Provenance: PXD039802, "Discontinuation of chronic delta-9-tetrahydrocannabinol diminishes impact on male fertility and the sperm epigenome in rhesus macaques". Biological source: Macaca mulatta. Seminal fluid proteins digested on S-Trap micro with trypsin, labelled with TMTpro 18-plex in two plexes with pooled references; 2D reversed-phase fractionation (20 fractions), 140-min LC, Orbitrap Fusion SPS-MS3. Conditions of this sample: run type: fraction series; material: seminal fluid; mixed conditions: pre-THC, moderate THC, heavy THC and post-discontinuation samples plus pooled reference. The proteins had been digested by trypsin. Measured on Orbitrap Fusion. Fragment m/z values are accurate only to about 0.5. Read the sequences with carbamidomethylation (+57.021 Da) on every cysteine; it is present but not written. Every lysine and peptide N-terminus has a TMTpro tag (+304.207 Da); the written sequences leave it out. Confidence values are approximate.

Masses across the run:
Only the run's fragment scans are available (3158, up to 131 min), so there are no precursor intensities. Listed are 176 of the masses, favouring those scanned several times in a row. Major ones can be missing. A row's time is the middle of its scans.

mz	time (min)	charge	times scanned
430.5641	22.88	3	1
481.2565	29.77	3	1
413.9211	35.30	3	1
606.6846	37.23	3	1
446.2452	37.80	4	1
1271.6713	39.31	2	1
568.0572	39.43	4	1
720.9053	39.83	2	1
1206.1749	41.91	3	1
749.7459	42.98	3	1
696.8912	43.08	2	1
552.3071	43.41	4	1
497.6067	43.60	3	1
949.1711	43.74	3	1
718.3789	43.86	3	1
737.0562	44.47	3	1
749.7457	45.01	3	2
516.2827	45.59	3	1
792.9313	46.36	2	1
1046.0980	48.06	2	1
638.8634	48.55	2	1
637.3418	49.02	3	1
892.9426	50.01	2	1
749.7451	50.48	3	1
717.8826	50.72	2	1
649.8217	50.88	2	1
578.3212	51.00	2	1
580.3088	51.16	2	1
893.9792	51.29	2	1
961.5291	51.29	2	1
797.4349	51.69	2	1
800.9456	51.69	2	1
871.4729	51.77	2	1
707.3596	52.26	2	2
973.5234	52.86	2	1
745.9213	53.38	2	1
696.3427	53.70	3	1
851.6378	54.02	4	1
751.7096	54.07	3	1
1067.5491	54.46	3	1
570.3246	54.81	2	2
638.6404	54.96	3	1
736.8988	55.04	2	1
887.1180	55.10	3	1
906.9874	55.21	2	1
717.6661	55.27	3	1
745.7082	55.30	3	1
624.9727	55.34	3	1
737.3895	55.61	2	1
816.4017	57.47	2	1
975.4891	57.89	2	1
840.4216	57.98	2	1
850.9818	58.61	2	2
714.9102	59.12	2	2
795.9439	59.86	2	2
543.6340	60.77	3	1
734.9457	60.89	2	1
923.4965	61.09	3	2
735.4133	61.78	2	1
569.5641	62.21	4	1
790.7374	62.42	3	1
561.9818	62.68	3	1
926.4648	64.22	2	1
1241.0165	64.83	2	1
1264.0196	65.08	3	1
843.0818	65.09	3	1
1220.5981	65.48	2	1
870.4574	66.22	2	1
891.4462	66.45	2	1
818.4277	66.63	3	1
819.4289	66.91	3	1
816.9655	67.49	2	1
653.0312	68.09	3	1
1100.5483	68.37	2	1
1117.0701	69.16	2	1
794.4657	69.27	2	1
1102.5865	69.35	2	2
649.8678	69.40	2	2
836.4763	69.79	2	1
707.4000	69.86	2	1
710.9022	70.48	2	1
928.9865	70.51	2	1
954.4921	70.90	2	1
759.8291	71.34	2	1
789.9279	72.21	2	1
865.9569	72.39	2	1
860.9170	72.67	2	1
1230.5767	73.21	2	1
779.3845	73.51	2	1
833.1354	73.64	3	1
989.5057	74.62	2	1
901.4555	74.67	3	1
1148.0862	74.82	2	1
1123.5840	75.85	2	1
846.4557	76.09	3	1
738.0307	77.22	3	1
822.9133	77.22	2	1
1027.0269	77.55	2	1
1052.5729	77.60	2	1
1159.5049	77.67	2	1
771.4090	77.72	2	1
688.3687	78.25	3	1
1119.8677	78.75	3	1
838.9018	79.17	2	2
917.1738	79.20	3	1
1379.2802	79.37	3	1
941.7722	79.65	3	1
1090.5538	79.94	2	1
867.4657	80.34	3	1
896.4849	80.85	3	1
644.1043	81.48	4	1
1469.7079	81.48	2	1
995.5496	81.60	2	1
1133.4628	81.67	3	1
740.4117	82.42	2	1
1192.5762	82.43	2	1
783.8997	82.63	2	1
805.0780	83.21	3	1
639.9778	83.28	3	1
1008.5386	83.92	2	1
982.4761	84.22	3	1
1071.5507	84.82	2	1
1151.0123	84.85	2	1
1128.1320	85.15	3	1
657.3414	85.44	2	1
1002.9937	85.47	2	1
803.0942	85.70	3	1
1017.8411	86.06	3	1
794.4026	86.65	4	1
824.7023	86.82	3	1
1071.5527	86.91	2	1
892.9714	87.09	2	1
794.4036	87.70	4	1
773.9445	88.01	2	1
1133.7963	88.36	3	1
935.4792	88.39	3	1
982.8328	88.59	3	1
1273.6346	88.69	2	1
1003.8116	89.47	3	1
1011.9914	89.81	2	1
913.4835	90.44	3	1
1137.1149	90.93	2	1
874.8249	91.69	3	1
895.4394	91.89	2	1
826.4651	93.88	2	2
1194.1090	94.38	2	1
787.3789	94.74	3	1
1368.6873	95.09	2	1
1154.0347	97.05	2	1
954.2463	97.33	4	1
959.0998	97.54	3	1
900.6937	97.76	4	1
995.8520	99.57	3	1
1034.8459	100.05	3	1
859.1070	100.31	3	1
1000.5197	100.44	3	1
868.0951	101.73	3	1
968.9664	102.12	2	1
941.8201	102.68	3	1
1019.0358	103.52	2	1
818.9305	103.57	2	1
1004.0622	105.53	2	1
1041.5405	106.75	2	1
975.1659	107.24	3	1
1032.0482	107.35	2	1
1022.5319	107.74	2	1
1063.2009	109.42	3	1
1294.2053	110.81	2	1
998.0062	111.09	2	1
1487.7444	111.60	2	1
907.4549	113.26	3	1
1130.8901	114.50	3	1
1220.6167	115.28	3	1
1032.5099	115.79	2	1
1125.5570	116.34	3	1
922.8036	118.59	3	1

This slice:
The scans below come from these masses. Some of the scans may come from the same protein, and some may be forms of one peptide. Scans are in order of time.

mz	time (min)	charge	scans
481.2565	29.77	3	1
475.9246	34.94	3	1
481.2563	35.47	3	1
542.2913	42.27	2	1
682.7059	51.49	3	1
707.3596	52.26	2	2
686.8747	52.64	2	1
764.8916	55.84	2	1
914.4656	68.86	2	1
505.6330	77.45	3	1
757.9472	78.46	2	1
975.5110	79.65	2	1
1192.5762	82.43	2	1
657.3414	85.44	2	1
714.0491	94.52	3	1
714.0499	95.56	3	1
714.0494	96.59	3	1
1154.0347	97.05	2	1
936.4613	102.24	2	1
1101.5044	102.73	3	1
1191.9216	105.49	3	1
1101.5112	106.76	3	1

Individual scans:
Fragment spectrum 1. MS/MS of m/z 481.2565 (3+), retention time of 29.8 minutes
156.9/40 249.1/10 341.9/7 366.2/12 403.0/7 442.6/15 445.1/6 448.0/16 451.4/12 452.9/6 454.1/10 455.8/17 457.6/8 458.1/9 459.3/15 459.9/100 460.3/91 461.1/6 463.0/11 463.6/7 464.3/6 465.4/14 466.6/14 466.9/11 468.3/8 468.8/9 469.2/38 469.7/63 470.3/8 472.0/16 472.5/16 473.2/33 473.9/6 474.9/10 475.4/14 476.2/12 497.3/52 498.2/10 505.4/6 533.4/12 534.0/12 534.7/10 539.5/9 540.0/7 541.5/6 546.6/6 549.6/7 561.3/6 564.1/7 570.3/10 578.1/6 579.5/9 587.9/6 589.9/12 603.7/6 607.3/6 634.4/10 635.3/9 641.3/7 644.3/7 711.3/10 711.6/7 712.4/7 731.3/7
Ion assignments: 497.3 = y5; 249.1 = y5++; 731.3 = y7 +PH; 366.2 = y7++; 460.3 = y9++ +ST; 711.3 = b4; 473.2 = b6++ +PH; 570.3 = b8++ +PP; 589.9 = b9-H2O++; 634.4 = y6 or b10++; 475.4 = precursor-H2O+++; 498.2 = y5 M+1
First choice: M(ox)ASTPHPPGAR
Estimated confidence: fairly confident, 85%
Source protein: Glutaminyl-peptide cyclotransferase (QPCT, G7N9U7)

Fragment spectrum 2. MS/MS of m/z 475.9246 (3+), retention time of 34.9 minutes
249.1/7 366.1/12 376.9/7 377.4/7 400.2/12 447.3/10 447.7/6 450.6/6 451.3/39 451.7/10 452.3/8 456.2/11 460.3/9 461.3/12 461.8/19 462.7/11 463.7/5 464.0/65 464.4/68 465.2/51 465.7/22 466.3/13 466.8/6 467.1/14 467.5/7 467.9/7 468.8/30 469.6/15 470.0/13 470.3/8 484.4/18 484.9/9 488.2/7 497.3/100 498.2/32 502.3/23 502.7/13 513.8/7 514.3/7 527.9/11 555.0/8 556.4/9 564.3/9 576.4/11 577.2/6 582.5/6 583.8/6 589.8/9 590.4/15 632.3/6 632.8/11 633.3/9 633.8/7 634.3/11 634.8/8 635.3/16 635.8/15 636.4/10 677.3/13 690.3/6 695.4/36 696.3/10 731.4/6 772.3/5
Relative to scan 1, the neutral mass is about 16.00 Da lighter. The peaks in common include that scan's y5, y5++, y7, y7++ and y9++. Shifted by that mass: that scan's b4 to 695.4.
Ion assignments: 400.2 = y4; 497.3 = y5 +P; 249.1 = y5++; 634.3 = y6 +H; 731.4 = y7 +P; 366.1 = y7++; 460.3 = y9++ +ST; 695.4 = b4; 513.8 = b7++ +PHP; 576.4 = b3-H2O; 677.3 = b4-H2O; 498.2 = y5 M+1; 696.3 = b4 M+1
First choice: MASTPHPPGAR
Estimated confidence: confident, 98%
Source protein: Glutaminyl-peptide cyclotransferase (QPCT, G7N9U7)

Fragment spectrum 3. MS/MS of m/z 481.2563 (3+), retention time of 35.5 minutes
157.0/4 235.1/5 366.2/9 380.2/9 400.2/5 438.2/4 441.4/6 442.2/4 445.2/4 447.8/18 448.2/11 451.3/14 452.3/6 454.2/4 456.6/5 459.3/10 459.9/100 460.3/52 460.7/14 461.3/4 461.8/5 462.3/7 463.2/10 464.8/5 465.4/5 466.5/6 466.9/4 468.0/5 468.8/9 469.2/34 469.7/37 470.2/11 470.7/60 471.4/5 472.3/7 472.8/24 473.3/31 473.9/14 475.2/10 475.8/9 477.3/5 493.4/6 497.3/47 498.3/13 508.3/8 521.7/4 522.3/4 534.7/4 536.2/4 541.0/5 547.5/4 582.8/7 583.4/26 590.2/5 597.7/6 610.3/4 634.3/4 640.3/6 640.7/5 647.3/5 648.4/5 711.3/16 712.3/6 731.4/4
Same precursor as scan 1, but 6 min later. Shared peaks include scan 1's b4, b6++, y5, y7, y7++ and y9++.
Ion assignments: 400.2 = y4; 497.3 = y5 +P; 731.4 = y7 +PH; 366.2 = y7++; 459.9 = y9++ +ST; 610.3 = b3 +M(ox)AS; 711.3 = b4 +T; 473.3 = b6++ +PH; 451.3 = y9-H2O++; 475.2 = precursor-H2O+++; 498.3 = y5 M+1; 712.3 = b4 M+1
First choice: M(ox)ASTPHPPGAR
Estimated confidence: confident, 99%
Source protein: Glutaminyl-peptide cyclotransferase (QPCT, G7N9U7)

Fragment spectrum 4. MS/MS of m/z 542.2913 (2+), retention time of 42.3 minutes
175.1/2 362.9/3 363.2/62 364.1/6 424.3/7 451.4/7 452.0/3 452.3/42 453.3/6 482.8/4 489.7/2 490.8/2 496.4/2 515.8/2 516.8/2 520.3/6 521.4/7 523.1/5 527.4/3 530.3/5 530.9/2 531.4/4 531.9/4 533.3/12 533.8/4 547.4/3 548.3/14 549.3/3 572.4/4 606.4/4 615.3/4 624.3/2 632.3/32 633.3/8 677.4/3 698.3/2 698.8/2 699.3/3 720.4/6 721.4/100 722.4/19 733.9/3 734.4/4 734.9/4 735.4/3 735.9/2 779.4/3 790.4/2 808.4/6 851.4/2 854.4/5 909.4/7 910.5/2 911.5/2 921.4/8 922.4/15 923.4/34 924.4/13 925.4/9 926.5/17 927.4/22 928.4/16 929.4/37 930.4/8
Ion assignments: 175.1 = y1 +R; 363.2 = y3 +ST; 632.3 = y6 +PGD; 452.3 = b1 +F; 606.4 = b3 +PG; 721.4 = b4 +D; 808.4 = b5 +S; 909.4 = b6 +T; 615.3 = y6-NH3; 790.4 = b5-H2O; 424.3 = a1; 521.4 = a2; 533.3 = precursor-H2O++; 364.1 = y3 M+1; 453.3 = b1 M+1; 633.3 = y6 M+1; 722.4 = b4 M+1; 910.5 = b6 M+1
First choice: FPGDSTR
Estimated confidence: confident, 98%
Source protein: Beta-microseminoprotein (MSMB, P25142)

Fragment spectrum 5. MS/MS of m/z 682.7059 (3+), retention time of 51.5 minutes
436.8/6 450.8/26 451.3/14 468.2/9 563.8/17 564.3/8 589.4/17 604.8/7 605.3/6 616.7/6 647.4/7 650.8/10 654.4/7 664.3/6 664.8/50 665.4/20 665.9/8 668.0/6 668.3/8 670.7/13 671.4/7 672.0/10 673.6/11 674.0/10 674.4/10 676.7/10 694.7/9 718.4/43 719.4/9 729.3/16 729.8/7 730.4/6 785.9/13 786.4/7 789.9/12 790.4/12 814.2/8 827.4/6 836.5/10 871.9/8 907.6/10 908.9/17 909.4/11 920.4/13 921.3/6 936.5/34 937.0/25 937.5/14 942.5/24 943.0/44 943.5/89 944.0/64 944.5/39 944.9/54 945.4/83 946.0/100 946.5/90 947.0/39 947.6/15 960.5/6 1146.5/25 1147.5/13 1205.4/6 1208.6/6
Ion assignments: 589.4 = y5; 718.4 = y6 +E; 920.4 = y8 +SD; 1146.5 = y10 +PE; 789.9 = y11++ +K; 468.2 = b1 +Y; 450.8 = b2++ +K; 563.8 = b4++ +PE; 664.8 = b6++ +SD; 729.3 = b7++ +E; 785.9 = b8++ +L; 836.5 = b9++ +T; 871.9 = b10++ +A; 936.5 = b11++ +E; 719.4 = y6 M+1; 921.3 = y8 M+1; 1147.5 = y10 M+1
First choice: YKPESDELTAER
Estimated confidence: confident, 99%
Source protein: Protein disulfide-isomerase (P4HB, H9FV20)

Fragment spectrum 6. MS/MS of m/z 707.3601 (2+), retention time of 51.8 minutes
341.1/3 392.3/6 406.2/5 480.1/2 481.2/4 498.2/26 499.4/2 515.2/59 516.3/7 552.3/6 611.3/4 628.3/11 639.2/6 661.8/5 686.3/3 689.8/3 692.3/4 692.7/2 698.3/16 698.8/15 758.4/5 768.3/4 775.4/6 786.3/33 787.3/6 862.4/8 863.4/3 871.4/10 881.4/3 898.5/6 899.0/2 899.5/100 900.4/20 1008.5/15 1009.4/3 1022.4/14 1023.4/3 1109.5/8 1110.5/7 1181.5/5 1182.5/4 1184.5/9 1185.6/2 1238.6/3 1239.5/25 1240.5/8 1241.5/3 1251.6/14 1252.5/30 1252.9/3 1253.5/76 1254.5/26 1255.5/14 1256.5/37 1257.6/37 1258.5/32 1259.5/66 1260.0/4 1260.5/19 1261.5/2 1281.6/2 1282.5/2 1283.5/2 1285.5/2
Ion assignments: 515.2 = y4; 628.3 = y5 +I; 775.4 = y6 +F; 862.4 = y7 +S; 1022.4 = y8 +C; 392.3 = b1 +S; 552.3 = b2 +C; 639.2 = b3 +S; 786.3 = b4 +F; 899.5 = b5 +I; 1110.5 = b7 +PN; 1239.5 = b8 +E; 498.2 = y4-NH3; 768.3 = b4-H2O; 881.4 = b5-H2O; 871.4 = a5; 698.3 = precursor-H2O++; 499.4 = y4-NH3 M+1; 516.3 = y4 M+1; 787.3 = b4 M+1; 863.4 = y7 M+1; 900.4 = b5 M+1; 1023.4 = y8 M+1; 1240.5 = b8 M+1
First choice: SCSFIPNER
Estimated confidence: confident, 99%
Source protein: Beta-microseminoprotein (MSMB, P25142)

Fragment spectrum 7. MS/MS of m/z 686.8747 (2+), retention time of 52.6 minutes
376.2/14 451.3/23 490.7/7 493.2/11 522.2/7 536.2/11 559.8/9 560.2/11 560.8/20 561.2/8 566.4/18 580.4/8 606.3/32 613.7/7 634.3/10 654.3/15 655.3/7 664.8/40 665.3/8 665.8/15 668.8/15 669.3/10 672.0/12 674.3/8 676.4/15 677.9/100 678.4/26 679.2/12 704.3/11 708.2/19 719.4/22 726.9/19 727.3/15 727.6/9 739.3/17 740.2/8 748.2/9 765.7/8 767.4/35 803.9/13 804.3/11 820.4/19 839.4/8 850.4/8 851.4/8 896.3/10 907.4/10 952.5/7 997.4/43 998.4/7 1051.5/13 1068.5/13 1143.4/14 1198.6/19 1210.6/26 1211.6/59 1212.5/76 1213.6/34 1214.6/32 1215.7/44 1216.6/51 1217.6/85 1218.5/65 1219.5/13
Ion assignments: 654.3 = y6; 767.4 = y7 +I; 896.3 = y8 +E; 997.4 = y9 +T; 376.2 = b1 +A; 606.3 = b3 +TE; 719.4 = b4 +I; 820.4 = b5 +T; 907.4 = b6 +S; 1051.5 = b8 +SG; 1198.6 = b9 +F; 677.9 = precursor-H2O++; 655.3 = y6 M+1; 998.4 = y9 M+1
First choice: ATEITSSGFR
Estimated confidence: confident, 99%
Source protein: von Willebrand factor A domain containing 1 (LOC114675333, A0A5F7ZMS4)

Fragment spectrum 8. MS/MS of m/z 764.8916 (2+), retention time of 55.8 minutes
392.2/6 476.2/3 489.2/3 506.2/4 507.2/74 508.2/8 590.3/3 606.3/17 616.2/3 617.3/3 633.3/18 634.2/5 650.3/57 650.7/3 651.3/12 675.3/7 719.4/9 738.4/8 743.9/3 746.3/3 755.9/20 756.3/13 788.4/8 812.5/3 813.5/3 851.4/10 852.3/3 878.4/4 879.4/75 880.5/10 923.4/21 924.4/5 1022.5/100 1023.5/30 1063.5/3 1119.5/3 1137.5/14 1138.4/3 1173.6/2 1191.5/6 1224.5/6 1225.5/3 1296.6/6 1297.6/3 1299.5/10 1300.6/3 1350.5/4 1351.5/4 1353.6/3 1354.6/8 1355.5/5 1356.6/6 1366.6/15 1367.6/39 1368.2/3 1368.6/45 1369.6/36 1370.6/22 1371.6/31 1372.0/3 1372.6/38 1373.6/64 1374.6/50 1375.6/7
Ion assignments: 650.3 = y5; 923.4 = y7 +CI; 1022.5 = y8 +V; 1137.5 = y9 +D; 392.2 = b1 +S; 507.2 = b2 +D; 606.3 = b3 +V; 879.4 = b5 +CI; 1063.5 = b7 +PS; 1191.5 = b8 +Q; 1354.6 = b9 +Y; 633.3 = y5-NH3; 746.3 = y6-NH3; 1119.5 = y9-H2O; 489.2 = b2-H2O; 1173.6 = b8-H2O; 738.4 = a4; 851.4 = a5; 755.9 = precursor-H2O++; 508.2 = b2 M+1; 634.2 = y5-NH3 M+1; 880.5 = b5 M+1; 924.4 = y7 M+1; 1023.5 = y8 M+1; 1138.4 = y9 M+1; 1355.5 = b9 M+1
First choice: SDVCIPSQYR
Estimated confidence: confident, 99%
Source protein: Group XIIA secretory phospholipase A2 (CFI, F7HTT9)

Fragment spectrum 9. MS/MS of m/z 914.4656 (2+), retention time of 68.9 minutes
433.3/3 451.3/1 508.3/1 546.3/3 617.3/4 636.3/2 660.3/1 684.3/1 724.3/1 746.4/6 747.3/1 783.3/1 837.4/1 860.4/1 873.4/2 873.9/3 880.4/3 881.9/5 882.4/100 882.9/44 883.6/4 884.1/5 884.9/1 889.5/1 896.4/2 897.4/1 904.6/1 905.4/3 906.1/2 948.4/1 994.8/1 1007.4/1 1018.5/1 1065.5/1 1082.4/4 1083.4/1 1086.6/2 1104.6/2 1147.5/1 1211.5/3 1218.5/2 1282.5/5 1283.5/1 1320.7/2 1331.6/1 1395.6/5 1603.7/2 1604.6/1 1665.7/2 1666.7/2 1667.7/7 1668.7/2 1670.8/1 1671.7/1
Ion assignments: 724.3 = y5; 1082.4 = y9; 1211.5 = y10 +E; 1282.5 = y11 +A; 1395.6 = y12 +I; 433.3 = b1 +Q; 546.3 = b2 +I; 617.3 = b3 +A; 746.4 = b4 +E; 1104.6 = b8; 1320.7 = b10 +SE; 905.4 = precursor-H2O++; 747.3 = b4 M+1; 1083.4 = y9 M+1; 1283.5 = y11 M+1
First choice: QIAEGTSISEM(ox)WR
Estimated confidence: fairly confident, 90%
Source protein: Glutaminyl-peptide cyclotransferase (QPCT, G7N9U7)

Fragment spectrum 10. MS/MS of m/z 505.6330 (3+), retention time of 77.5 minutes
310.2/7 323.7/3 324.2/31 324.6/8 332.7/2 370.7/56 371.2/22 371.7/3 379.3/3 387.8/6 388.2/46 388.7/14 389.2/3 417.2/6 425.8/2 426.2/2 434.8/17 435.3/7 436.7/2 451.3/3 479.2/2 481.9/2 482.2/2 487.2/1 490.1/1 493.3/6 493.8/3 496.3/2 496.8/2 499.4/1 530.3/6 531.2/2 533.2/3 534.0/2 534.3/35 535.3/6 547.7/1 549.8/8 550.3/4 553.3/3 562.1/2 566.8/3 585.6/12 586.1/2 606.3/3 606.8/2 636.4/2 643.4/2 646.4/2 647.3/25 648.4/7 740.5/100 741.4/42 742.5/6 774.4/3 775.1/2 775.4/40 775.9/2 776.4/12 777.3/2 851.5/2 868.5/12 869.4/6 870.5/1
Ion assignments: 417.2 = y3 +IER; 530.3 = y4 +L; 643.4 = y5 +L; 740.5 = y6 +P; 370.7 = y6++; 868.5 = y7 +Q; 434.8 = y7++; 534.3 = b2 +ND; 647.3 = b3 +L; 324.2 = b3++; 775.4 = b4 +Q; 388.2 = b4++; 436.7 = b5++ +P; 493.3 = b6++ +L; 549.8 = b7++ +L; 531.2 = y4 M+1; 535.3 = b2 M+1; 648.4 = b3 M+1; 741.4 = y6 M+1; 869.4 = y7 M+1
First choice: NDLQPLLIER
Estimated confidence: confident, 99%
Source protein: Glutaminyl-peptide cyclotransferase (QPCT, G7N9U7)

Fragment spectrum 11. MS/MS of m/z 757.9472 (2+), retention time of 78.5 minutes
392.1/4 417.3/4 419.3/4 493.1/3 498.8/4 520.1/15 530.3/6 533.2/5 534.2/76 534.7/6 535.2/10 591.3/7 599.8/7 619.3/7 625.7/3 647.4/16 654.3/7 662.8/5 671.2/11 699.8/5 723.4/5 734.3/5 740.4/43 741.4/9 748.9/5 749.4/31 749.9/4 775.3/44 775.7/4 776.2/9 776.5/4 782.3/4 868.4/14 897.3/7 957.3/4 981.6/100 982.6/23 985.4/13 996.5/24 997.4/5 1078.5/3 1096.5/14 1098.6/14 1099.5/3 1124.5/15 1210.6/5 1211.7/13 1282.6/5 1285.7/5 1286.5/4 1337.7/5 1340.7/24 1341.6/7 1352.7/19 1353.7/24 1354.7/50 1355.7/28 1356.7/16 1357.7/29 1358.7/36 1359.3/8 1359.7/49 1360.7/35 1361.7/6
Same neutral mass as scan 10, in a different charge state. Shared peaks include that scan's b2, b3, b4, y3, y4, y6 and y7.
Ion assignments: 417.3 = y3 +IER; 530.3 = y4 +L; 740.4 = y6 +PL; 868.4 = y7 +Q; 981.6 = y8 +L; 1096.5 = y9 +D; 419.3 = b1 +N; 534.2 = b2 +D; 647.4 = b3 +L; 775.3 = b4 +Q; 985.4 = b6 +PL; 1098.6 = b7 +L; 1211.7 = b8 +I; 1340.7 = b9 +E; 723.4 = y6-NH3; 1078.5 = y9-H2O; 619.3 = a3; 748.9 = precursor-H2O++; 741.4 = y6 M+1; 982.6 = y8 M+1; 1099.5 = b7 M+1; 1341.6 = b9 M+1
First choice: NDLQPLLIER
Estimated confidence: confident, 99%
Source protein: Glutaminyl-peptide cyclotransferase (QPCT, G7N9U7)

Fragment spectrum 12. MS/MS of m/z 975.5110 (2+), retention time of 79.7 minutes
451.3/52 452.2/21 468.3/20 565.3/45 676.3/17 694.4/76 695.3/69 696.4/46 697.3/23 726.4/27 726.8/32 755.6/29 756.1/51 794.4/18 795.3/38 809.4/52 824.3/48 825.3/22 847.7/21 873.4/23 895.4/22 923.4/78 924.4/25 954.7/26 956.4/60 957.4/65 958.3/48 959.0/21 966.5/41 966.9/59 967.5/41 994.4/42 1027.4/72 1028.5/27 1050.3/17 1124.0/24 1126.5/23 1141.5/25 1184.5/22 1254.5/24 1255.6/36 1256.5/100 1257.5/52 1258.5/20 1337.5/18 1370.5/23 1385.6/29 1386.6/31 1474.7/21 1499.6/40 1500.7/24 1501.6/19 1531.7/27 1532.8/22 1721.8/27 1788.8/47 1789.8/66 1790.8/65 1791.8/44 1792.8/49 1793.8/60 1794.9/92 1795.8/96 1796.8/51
Ion assignments: 451.3 = y1 +K; 565.3 = y2 +N; 694.4 = y3 +E; 809.4 = y4 +D; 956.4 = y5 +F; 1027.4 = y6 +A; 1126.5 = y7 +V; 1255.6 = y8 +E; 1531.7 = y10 +FE; 824.3 = b4; 923.4 = b5 +V; 994.4 = b6 +A; 1141.5 = b7 +F; 1256.5 = b8 +D; 1385.6 = b9 +E; 1499.6 = b10 +N; 676.3 = y3-H2O; 895.4 = a5; 966.5 = precursor-H2O++; 967.5 = precursor-NH3++; 452.2 = y1 M+1; 825.3 = b4 M+1; 924.4 = b5 M+1; 1028.5 = y6 M+1; 1257.5 = b8 M+1; 1386.6 = b9 M+1; 1500.7 = b10 M+1; 1532.8 = y10 M+1
First choice: NFEEVAFDENK
Estimated confidence: confident, 99%
Source protein: Protein disulfide-isomerase (P4HB, H9FV20)

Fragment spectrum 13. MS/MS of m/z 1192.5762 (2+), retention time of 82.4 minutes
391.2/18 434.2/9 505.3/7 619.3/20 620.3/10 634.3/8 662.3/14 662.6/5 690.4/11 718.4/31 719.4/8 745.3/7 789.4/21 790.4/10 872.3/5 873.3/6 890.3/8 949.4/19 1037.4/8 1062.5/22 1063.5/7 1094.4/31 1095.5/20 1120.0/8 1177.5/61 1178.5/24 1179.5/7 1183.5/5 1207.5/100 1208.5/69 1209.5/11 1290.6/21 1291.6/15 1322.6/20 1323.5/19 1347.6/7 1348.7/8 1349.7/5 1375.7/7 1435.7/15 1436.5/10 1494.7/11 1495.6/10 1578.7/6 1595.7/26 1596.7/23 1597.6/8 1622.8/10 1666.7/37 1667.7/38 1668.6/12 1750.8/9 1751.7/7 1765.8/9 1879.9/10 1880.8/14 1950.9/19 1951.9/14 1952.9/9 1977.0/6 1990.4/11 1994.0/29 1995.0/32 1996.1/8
Ion assignments: 391.2 = y3 +SER; 634.3 = y6 +GAD; 890.3 = y8 +QQ; 1037.4 = y9 +F; 1094.4 = y10 +G; 1207.5 = y11 +L; 1322.6 = y12 +D; 662.3 = y12++; 1435.7 = y13 +L; 1595.7 = y14 +C; 1666.7 = y15 +A; 1765.8 = y16 +V; 1879.9 = y17 +N; 1950.9 = y18 +A; 434.2 = b1 +E; 505.3 = b2 +A; 619.3 = b3 +N; 718.4 = b4 +V; 789.4 = b5 +A; 949.4 = b6 +C; 1062.5 = b7 +L; 1177.5 = b8 +D; 1290.6 = b9 +L; 1347.6 = b10 +G; 1494.7 = b11 +F; 1622.8 = b12 +Q; 1750.8 = b13 +Q; 1994.0 = b16 +GAD; 745.3 = y7-NH3; 872.3 = y8-H2O; 873.3 = y8-NH3; 1578.7 = y14-NH3; 1977.0 = b16-NH3; 690.4 = a4; 1183.5 = precursor-H2O++; 620.3 = b3 M+1; 719.4 = b4 M+1; 790.4 = b5 M+1; 1063.5 = b7 M+1; 1095.5 = y10 M+1; 1178.5 = b8 M+1; 1208.5 = y11 M+1; 1291.6 = b9 M+1; 1323.5 = y12 M+1; 1436.5 = y13 M+1; 1495.6 = b11 M+1; 1596.7 = y14 M+1; 1667.7 = y15 M+1; 1751.7 = b13 M+1; 1880.8 = y17 M+1; 1951.9 = y18 M+1; 1995.0 = b16 M+1
First choice: EANVACLDLGFQQGADSER
Estimated confidence: confident, 99%
Source protein: Group XIIA secretory phospholipase A2 (CFI, F7HTT9)

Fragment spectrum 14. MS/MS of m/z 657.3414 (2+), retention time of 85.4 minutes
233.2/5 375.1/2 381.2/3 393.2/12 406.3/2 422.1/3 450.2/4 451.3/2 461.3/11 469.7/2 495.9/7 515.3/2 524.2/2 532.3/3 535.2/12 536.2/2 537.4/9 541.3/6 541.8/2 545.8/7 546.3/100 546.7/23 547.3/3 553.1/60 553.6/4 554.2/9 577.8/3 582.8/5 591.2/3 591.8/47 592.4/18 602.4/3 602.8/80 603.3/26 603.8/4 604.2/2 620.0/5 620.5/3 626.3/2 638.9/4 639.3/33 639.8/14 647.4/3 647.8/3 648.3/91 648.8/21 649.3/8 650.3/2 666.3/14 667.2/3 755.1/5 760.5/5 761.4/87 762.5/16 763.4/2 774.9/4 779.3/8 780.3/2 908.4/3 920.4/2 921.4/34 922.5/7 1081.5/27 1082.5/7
Ion assignments: 233.2 = y2 +TL; 393.2 = y3 +C; 553.1 = y4 +C; 666.3 = y5 +I; 779.3 = y6 +I; 908.4 = y7 +E; 406.3 = b1 +T; 535.2 = b2 +E; 761.4 = b4 +II; 921.4 = b5 +C; 1081.5 = b6 +C; 375.1 = y3-H2O; 620.5 = a3; 536.2 = b2 M+1; 667.2 = y5 M+1; 762.5 = b4 M+1; 780.3 = y6 M+1; 922.5 = b5 M+1; 1082.5 = b6 M+1
First choice: TEIICCTL
Estimated confidence: confident, 99%
Source protein: Beta-microseminoprotein (MSMB, P25142)

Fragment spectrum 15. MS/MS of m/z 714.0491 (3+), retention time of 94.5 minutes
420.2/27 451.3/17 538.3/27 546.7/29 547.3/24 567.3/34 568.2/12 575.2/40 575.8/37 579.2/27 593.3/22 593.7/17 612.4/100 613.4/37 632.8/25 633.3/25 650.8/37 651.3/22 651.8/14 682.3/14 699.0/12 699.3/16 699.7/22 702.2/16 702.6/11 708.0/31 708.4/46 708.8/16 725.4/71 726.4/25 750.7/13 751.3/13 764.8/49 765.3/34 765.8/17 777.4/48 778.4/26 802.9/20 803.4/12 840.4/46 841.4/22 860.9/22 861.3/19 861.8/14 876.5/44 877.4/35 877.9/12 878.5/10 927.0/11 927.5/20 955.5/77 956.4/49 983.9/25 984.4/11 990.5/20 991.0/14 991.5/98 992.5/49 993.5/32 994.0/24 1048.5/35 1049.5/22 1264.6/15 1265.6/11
Ion assignments: 612.4 = y5; 725.4 = y6 +L; 840.4 = y7 +D; 955.5 = y8 +N(deam); 546.7 = y9++ +H; 575.2 = y10++ +G; 1264.6 = y11 +D; 632.8 = y11++; 682.3 = y12++ +V; 860.9 = y15++ +FPL; 420.2 = b1 +D; 567.3 = b2 +F; 777.4 = b4 +PL; 876.5 = b5 +V; 991.5 = b6 +D; 1048.5 = b7 +G; 593.3 = b8++ +H; 650.8 = b9++ +N(deam); 764.8 = b11++ +DL; 877.9 = b13++ +PQ; 927.5 = b14++ +V; 699.3 = b10-H2O++; 708.0 = precursor-H2O+++; 568.2 = b2 M+1; 613.4 = y5 M+1; 726.4 = y6 M+1; 778.4 = b4 M+1; 841.4 = y7 M+1; 956.4 = y8 M+1; 992.5 = b6 M+1; 1049.5 = b7 M+1; 1265.6 = y11 M+1
First choice: DFPLVDGHN(deam)DLPQVLR
Estimated confidence: confident, 98%
Source protein: Dipeptidase 3 (DPEP3, F7G4B9)

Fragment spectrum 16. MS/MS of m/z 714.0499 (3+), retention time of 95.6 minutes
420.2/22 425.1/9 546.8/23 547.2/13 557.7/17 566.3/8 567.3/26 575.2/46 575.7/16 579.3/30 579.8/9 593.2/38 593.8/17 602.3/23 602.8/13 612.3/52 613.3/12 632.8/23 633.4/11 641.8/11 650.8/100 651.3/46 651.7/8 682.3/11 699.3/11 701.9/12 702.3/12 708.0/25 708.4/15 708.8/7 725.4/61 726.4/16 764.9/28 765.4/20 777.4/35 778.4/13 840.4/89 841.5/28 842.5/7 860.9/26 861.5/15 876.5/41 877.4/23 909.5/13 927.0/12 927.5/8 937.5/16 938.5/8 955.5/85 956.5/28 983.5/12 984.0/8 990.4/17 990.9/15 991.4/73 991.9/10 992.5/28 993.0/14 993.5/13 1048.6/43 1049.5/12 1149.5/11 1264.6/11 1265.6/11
The same precursor as scan 15. The peaks in common include that scan's y7, y8, y9++, y10++, y11, y11++, y12++ and y15++.
Ion assignments: 612.3 = y5; 725.4 = y6 +L; 840.4 = y7 +D; 955.5 = y8 +N(deam); 546.8 = y9++ +H; 1149.5 = y10 +G; 575.2 = y10++; 1264.6 = y11 +D; 632.8 = y11++; 682.3 = y12++ +V; 860.9 = y15++ +FPL; 420.2 = b1 +D; 567.3 = b2 +F; 777.4 = b4 +PL; 876.5 = b5 +V; 991.4 = b6 +D; 1048.6 = b7 +G; 593.2 = b8++ +H; 650.8 = b9++ +N(deam); 708.8 = b10++ +D; 764.9 = b11++ +L; 927.0 = b14++ +PQV; 983.5 = b15++ +L; 937.5 = y8-H2O; 566.3 = y10-H2O++; 641.8 = b9-H2O++; 699.3 = b10-H2O++; 613.3 = y5 M+1; 726.4 = y6 M+1; 778.4 = b4 M+1; 841.5 = y7 M+1; 938.5 = y8-H2O M+1; 956.5 = y8 M+1; 1049.5 = b7 M+1; 1265.6 = y11 M+1
First choice: DFPLVDGHN(deam)DLPQVLR
Estimated confidence: confident, 98%
Source protein: Dipeptidase 3 (DPEP3, F7G4B9)

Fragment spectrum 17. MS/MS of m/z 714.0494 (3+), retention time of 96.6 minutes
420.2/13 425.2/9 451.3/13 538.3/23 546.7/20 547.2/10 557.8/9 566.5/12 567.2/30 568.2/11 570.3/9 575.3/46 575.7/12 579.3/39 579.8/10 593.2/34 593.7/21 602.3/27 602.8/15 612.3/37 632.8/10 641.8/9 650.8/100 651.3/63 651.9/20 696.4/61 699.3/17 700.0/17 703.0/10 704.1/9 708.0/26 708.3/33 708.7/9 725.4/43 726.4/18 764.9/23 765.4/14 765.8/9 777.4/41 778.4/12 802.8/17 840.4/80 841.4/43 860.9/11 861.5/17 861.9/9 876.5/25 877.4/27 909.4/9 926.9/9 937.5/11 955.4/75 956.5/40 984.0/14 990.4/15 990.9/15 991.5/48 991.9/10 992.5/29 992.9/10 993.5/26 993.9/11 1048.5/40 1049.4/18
Same precursor as scan 15, but 2 min later. Shared peaks include that scan's y5, y6, y7, y8, y9++, y10++, y11++ and y15++.
Ion assignments: 612.3 = y5; 725.4 = y6 +L; 840.4 = y7 +D; 955.4 = y8 +N(deam); 546.7 = y9++ +H; 575.3 = y10++ +G; 632.8 = y11++ +D; 860.9 = y15++; 420.2 = b1 +D; 567.2 = b2 +F; 777.4 = b4 +PL; 876.5 = b5 +V; 991.5 = b6 +D; 1048.5 = b7 +G; 593.2 = b8++ +H; 650.8 = b9++ +N(deam); 764.9 = b11++ +DL; 877.4 = b13++ +PQ; 926.9 = b14++ +V; 984.0 = b15++ +L; 568.2 = b2 M+1; 726.4 = y6 M+1; 778.4 = b4 M+1; 841.4 = y7 M+1; 956.5 = y8 M+1; 1049.4 = b7 M+1
First choice: DFPLVDGHN(deam)DLPQVLR
Estimated confidence: confident, 98%
Source protein: Dipeptidase 3 (DPEP3, F7G4B9)

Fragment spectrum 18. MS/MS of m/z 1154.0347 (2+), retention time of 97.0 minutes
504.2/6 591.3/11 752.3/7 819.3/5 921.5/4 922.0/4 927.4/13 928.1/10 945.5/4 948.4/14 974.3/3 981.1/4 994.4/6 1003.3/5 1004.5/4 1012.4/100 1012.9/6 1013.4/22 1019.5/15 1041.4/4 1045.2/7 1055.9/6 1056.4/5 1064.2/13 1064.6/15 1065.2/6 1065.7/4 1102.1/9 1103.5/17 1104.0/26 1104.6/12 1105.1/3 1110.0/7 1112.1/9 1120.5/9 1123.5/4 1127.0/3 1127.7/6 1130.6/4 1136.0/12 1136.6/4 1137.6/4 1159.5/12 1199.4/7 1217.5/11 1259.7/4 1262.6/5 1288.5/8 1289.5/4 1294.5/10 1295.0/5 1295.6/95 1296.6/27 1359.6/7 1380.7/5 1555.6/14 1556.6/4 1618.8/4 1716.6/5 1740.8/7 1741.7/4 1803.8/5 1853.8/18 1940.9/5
Ion assignments: 752.3 = y7; 1012.4 = y9 +PY; 1159.5 = y10 +F; 1288.5 = y11 +E; 1359.6 = y12 +A; 1716.6 = y15 +PME; 1803.8 = y16 +S; 504.2 = b2 +AQ; 591.3 = b3 +S; 819.3 = b5 +PM; 948.4 = b6 +E; 1019.5 = b7 +A; 1295.6 = b9 +EF; 1555.6 = b11 +PY; 1740.8 = b13 +GQ; 1853.8 = b14 +L; 1940.9 = b15 +S; 994.4 = y9-H2O; 1130.6 = b8-H2O; 1120.5 = a8; 1289.5 = y11 M+1; 1296.6 = b9 M+1; 1556.6 = b11 M+1; 1741.7 = b13 M+1
First choice: AQSPMEAEFPYGQLSTSC
Estimated confidence: confident, 99%
Source protein: Dipeptidase 3 (DPEP3, F7G4B9)

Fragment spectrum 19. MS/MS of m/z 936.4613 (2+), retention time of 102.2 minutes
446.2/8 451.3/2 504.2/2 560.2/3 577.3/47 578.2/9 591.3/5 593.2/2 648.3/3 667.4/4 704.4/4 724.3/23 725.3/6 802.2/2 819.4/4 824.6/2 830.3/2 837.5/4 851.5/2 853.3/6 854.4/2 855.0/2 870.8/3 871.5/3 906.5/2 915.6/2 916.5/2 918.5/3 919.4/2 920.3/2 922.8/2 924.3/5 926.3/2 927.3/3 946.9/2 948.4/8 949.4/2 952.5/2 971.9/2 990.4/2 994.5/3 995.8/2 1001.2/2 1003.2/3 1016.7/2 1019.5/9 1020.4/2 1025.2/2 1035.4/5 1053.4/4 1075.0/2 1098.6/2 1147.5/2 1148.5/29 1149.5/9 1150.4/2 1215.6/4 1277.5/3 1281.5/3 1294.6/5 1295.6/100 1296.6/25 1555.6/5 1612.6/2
Compared with scan 18, this peptide measures about 435.15 Da lighter. Recurring here: scan 18's b3, b5, b6, b7, b9 and b11. Shifted by that mass: that scan's y9 to 577.3 (y5 here), y10 to 724.3 (y6 here), y11 to 853.3 (y7 here), y12 to 924.3 (y8 here), y15 to 1281.5 (y11 here).
Ion assignments: 577.3 = y5; 724.3 = y6 +F; 853.3 = y7 +E; 924.3 = y8 +A; 1053.4 = y9 +E; 1281.5 = y11 +PM; 591.3 = b3 +AQS; 819.4 = b5 +PM; 948.4 = b6 +E; 1019.5 = b7 +A; 1148.5 = b8 +E; 1295.6 = b9 +F; 1555.6 = b11 +PY; 1612.6 = b12 +G; 560.2 = y5-NH3; 1035.4 = y9-H2O; 1277.5 = b9-H2O; 927.3 = precursor-H2O++; 578.2 = y5 M+1; 725.3 = y6 M+1; 854.4 = y7 M+1; 949.4 = b6 M+1; 1020.4 = b7 M+1; 1149.5 = b8 M+1; 1296.6 = b9 M+1
First choice: AQSPMEAEFPYGQL
Estimated confidence: confident, 99%
Source protein: Dipeptidase 3 (DPEP3, F7G4B9)

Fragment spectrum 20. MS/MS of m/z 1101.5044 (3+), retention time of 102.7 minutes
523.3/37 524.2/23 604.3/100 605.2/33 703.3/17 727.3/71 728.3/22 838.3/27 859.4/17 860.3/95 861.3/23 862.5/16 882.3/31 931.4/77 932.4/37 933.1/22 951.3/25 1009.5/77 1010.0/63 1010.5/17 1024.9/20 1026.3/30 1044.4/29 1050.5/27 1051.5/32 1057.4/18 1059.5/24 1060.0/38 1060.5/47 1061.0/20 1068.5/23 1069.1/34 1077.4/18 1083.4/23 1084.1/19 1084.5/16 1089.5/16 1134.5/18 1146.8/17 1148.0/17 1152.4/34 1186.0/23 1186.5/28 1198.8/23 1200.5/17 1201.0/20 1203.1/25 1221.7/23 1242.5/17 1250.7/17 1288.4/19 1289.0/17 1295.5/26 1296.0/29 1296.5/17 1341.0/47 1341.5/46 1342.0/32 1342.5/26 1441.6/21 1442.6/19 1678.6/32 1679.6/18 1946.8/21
Ion assignments: 523.3 = y10++; 1288.4 = y23++; 727.3 = b3 +MYQ; 1050.5 = b6 +PPE; 1946.8 = b13; 1186.5 = b17++; 1221.7 = b18++ +A; 1242.5 = y12-NH3; 728.3 = b3 M+1
First choice: MYQPPEPFYDVDCPDVIAPVCASN(deam)GR
Estimated confidence: doubtful, 35%
Also possible: MYQPPEPFYDVDCPDVIAPVCASNGR selected as M+1 [doubtful, 25%]; MYQ(deam)PPEPFYDVDCPDVIAPVCASNGR [doubtful, 20%]
Source protein: Epididymis-specific trypsin inhibitor-like protein (SPINK13, D1YSI1), if the peptide is right

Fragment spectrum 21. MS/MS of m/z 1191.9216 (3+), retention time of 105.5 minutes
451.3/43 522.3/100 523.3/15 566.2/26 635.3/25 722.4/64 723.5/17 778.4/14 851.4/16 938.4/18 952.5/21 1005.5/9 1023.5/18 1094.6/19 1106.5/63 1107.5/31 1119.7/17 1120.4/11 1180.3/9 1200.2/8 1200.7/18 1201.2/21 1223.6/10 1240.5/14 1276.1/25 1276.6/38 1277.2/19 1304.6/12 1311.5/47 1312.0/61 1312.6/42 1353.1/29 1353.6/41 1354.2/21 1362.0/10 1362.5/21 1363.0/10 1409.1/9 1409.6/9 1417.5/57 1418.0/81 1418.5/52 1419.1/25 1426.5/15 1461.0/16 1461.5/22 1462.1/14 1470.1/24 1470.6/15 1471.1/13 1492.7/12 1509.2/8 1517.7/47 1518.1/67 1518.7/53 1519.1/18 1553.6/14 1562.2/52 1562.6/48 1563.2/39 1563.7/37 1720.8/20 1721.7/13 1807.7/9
Ion assignments: 451.3 = y1 +K; 522.3 = y2 +A; 722.4 = y4 +SL; 851.4 = y5 +E; 952.5 = y6 +T; 1023.5 = y7 +A; 1094.6 = y8 +A; 1223.6 = y9 +E; 566.2 = b2 +TC; 778.4 = b4 +PD; 938.4 = b5 +C; 1106.5 = b7 +PA; 1304.6 = b9 +PT; 1492.7 = b11 +ST; 1720.8 = b13 +DL; 1807.7 = b14 +S; 1119.7 = b18++; 1240.5 = b20++ +LE; 1276.1 = b21++ +A; 1312.0 = b22++ +A; 1362.5 = b23++ +T; 1426.5 = b24++ +E; 1470.1 = b25++ +S; 1562.2 = b27++ +LA; 1353.1 = b23-H2O++; 1417.5 = b24-H2O++; 1517.7 = b26-H2O++; 635.3 = y3 or a3; 1005.5 = b16++ or y7-H2O; 523.3 = y2 M+1; 723.5 = y4 M+1; 1107.5 = b7 M+1; 1721.7 = b13 M+1
First choice: TCPDCPAPTSTDLSSDEVLEAATESLAK
Estimated confidence: confident, 99%
Source protein: Fetuin B (FETUB, F6ZZW1)

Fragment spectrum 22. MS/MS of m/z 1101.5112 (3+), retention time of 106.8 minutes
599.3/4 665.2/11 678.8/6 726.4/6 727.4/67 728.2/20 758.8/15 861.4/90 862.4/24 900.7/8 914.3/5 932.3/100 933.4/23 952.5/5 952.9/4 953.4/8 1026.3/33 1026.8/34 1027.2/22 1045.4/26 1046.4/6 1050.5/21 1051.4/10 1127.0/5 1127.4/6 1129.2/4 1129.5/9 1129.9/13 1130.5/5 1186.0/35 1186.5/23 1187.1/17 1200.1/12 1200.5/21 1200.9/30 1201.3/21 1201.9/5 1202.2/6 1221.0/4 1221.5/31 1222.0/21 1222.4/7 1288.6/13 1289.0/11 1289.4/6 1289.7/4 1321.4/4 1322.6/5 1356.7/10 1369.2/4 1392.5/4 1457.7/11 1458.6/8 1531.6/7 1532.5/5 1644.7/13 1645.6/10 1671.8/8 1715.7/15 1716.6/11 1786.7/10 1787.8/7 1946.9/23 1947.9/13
Ion assignments: 665.2 = y6; 861.4 = y8 +PV; 932.3 = y9 +A; 1045.4 = y10 +I; 1356.7 = y13 +PDV; 678.8 = y13++; 758.8 = y14++ +C; 1127.0 = y20++; 1288.6 = y23++ +PPE; 599.3 = b2 +MY; 727.4 = b3 +Q; 1050.5 = b6 +PPE; 1457.7 = b9 +PFY; 1671.8 = b11 +DV; 1786.7 = b12 +D; 1946.9 = b13 +C; 1129.9 = b16++ +PDV; 1186.0 = b17++ +I; 1221.5 = b18++ +A; 728.2 = b3 M+1; 862.4 = y8 M+1; 933.4 = y9 M+1; 1046.4 = y10 M+1; 1051.4 = b6 M+1; 1458.6 = b9 M+1; 1787.8 = b12 M+1; 1947.9 = b13 M+1
First choice: MYQPPEPFYDVDCPDVIAPVCASN(deam)GR
Estimated confidence: leaning, 80%
Source protein: Epididymis-specific trypsin inhibitor-like protein (SPINK13, D1YSI1), if the peptide is right

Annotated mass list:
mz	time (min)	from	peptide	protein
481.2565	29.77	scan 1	M(ox)ASTPHPPGAR	QPCT
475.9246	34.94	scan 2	MASTPHPPGAR	QPCT
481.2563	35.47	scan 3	M(ox)ASTPHPPGAR	QPCT
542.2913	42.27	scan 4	FPGDSTR	MSMB
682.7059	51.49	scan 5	YKPESDELTAER	P4HB
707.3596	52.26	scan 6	SCSFIPNER	MSMB
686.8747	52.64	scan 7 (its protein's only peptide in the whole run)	ATEITSSGFR	von Willebrand factor A domain containing 1 (A0A5F7ZMS4) (rests on one peptide)
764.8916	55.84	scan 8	SDVCIPSQYR	CFI
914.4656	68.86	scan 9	QIAEGTSISEM(ox)WR	QPCT
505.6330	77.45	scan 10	NDLQPLLIER	QPCT
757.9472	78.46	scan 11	NDLQPLLIER	QPCT
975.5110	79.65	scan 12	NFEEVAFDENK	P4HB
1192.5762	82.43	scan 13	EANVACLDLGFQQGADSER	CFI
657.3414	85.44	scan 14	TEIICCTL	MSMB
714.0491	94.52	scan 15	DFPLVDGHN(deam)DLPQVLR	DPEP3
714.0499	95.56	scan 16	DFPLVDGHN(deam)DLPQVLR	DPEP3
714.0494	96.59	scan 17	DFPLVDGHN(deam)DLPQVLR	DPEP3
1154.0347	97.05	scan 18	AQSPMEAEFPYGQLSTSC	DPEP3
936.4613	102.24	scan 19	AQSPMEAEFPYGQL	DPEP3
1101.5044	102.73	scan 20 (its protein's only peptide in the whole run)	MYQPPEPFYDVDCPDVIAPVCASN(deam)GR (only a guess)	SPINK13, if the peptide is right (rests on one peptide)
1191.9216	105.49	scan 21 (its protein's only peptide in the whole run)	TCPDCPAPTSTDLSSDEVLEAATESLAK	FETUB (rests on one peptide)
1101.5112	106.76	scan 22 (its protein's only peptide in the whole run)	MYQPPEPFYDVDCPDVIAPVCASN(deam)GR (uncertain)	SPINK13, if the peptide is right (rests on one peptide)

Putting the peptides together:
- Scans 1, 2, 3, 9, 10 and 11: 3 peptides of Glutaminyl-peptide cyclotransferase (QPCT, G7N9U7). These scans cover residues 55-77 and 223-233 of its 361 residues.
- Scans 4, 6 and 14: 3 peptides of Beta-microseminoprotein (MSMB, P25142). These scans cover residues 21-36 and 65-72 of its 114 residues.
- Scans 5 and 12: 2 peptides of Protein disulfide-isomerase (P4HB, H9FV20). These scans cover residues 329-340 and 378-388 of its 510 residues.
- Scans 8 and 13: 2 peptides of Group XIIA secretory phospholipase A2 (CFI, F7HTT9). These scans cover residues 149-167 and 267-276 of its 630 residues.
- Scans 15, 16, 17, 18 and 19: 3 peptides of Dipeptidase 3 (DPEP3, F7G4B9). These scans cover residues 115-130 and 442-459 of its 513 residues.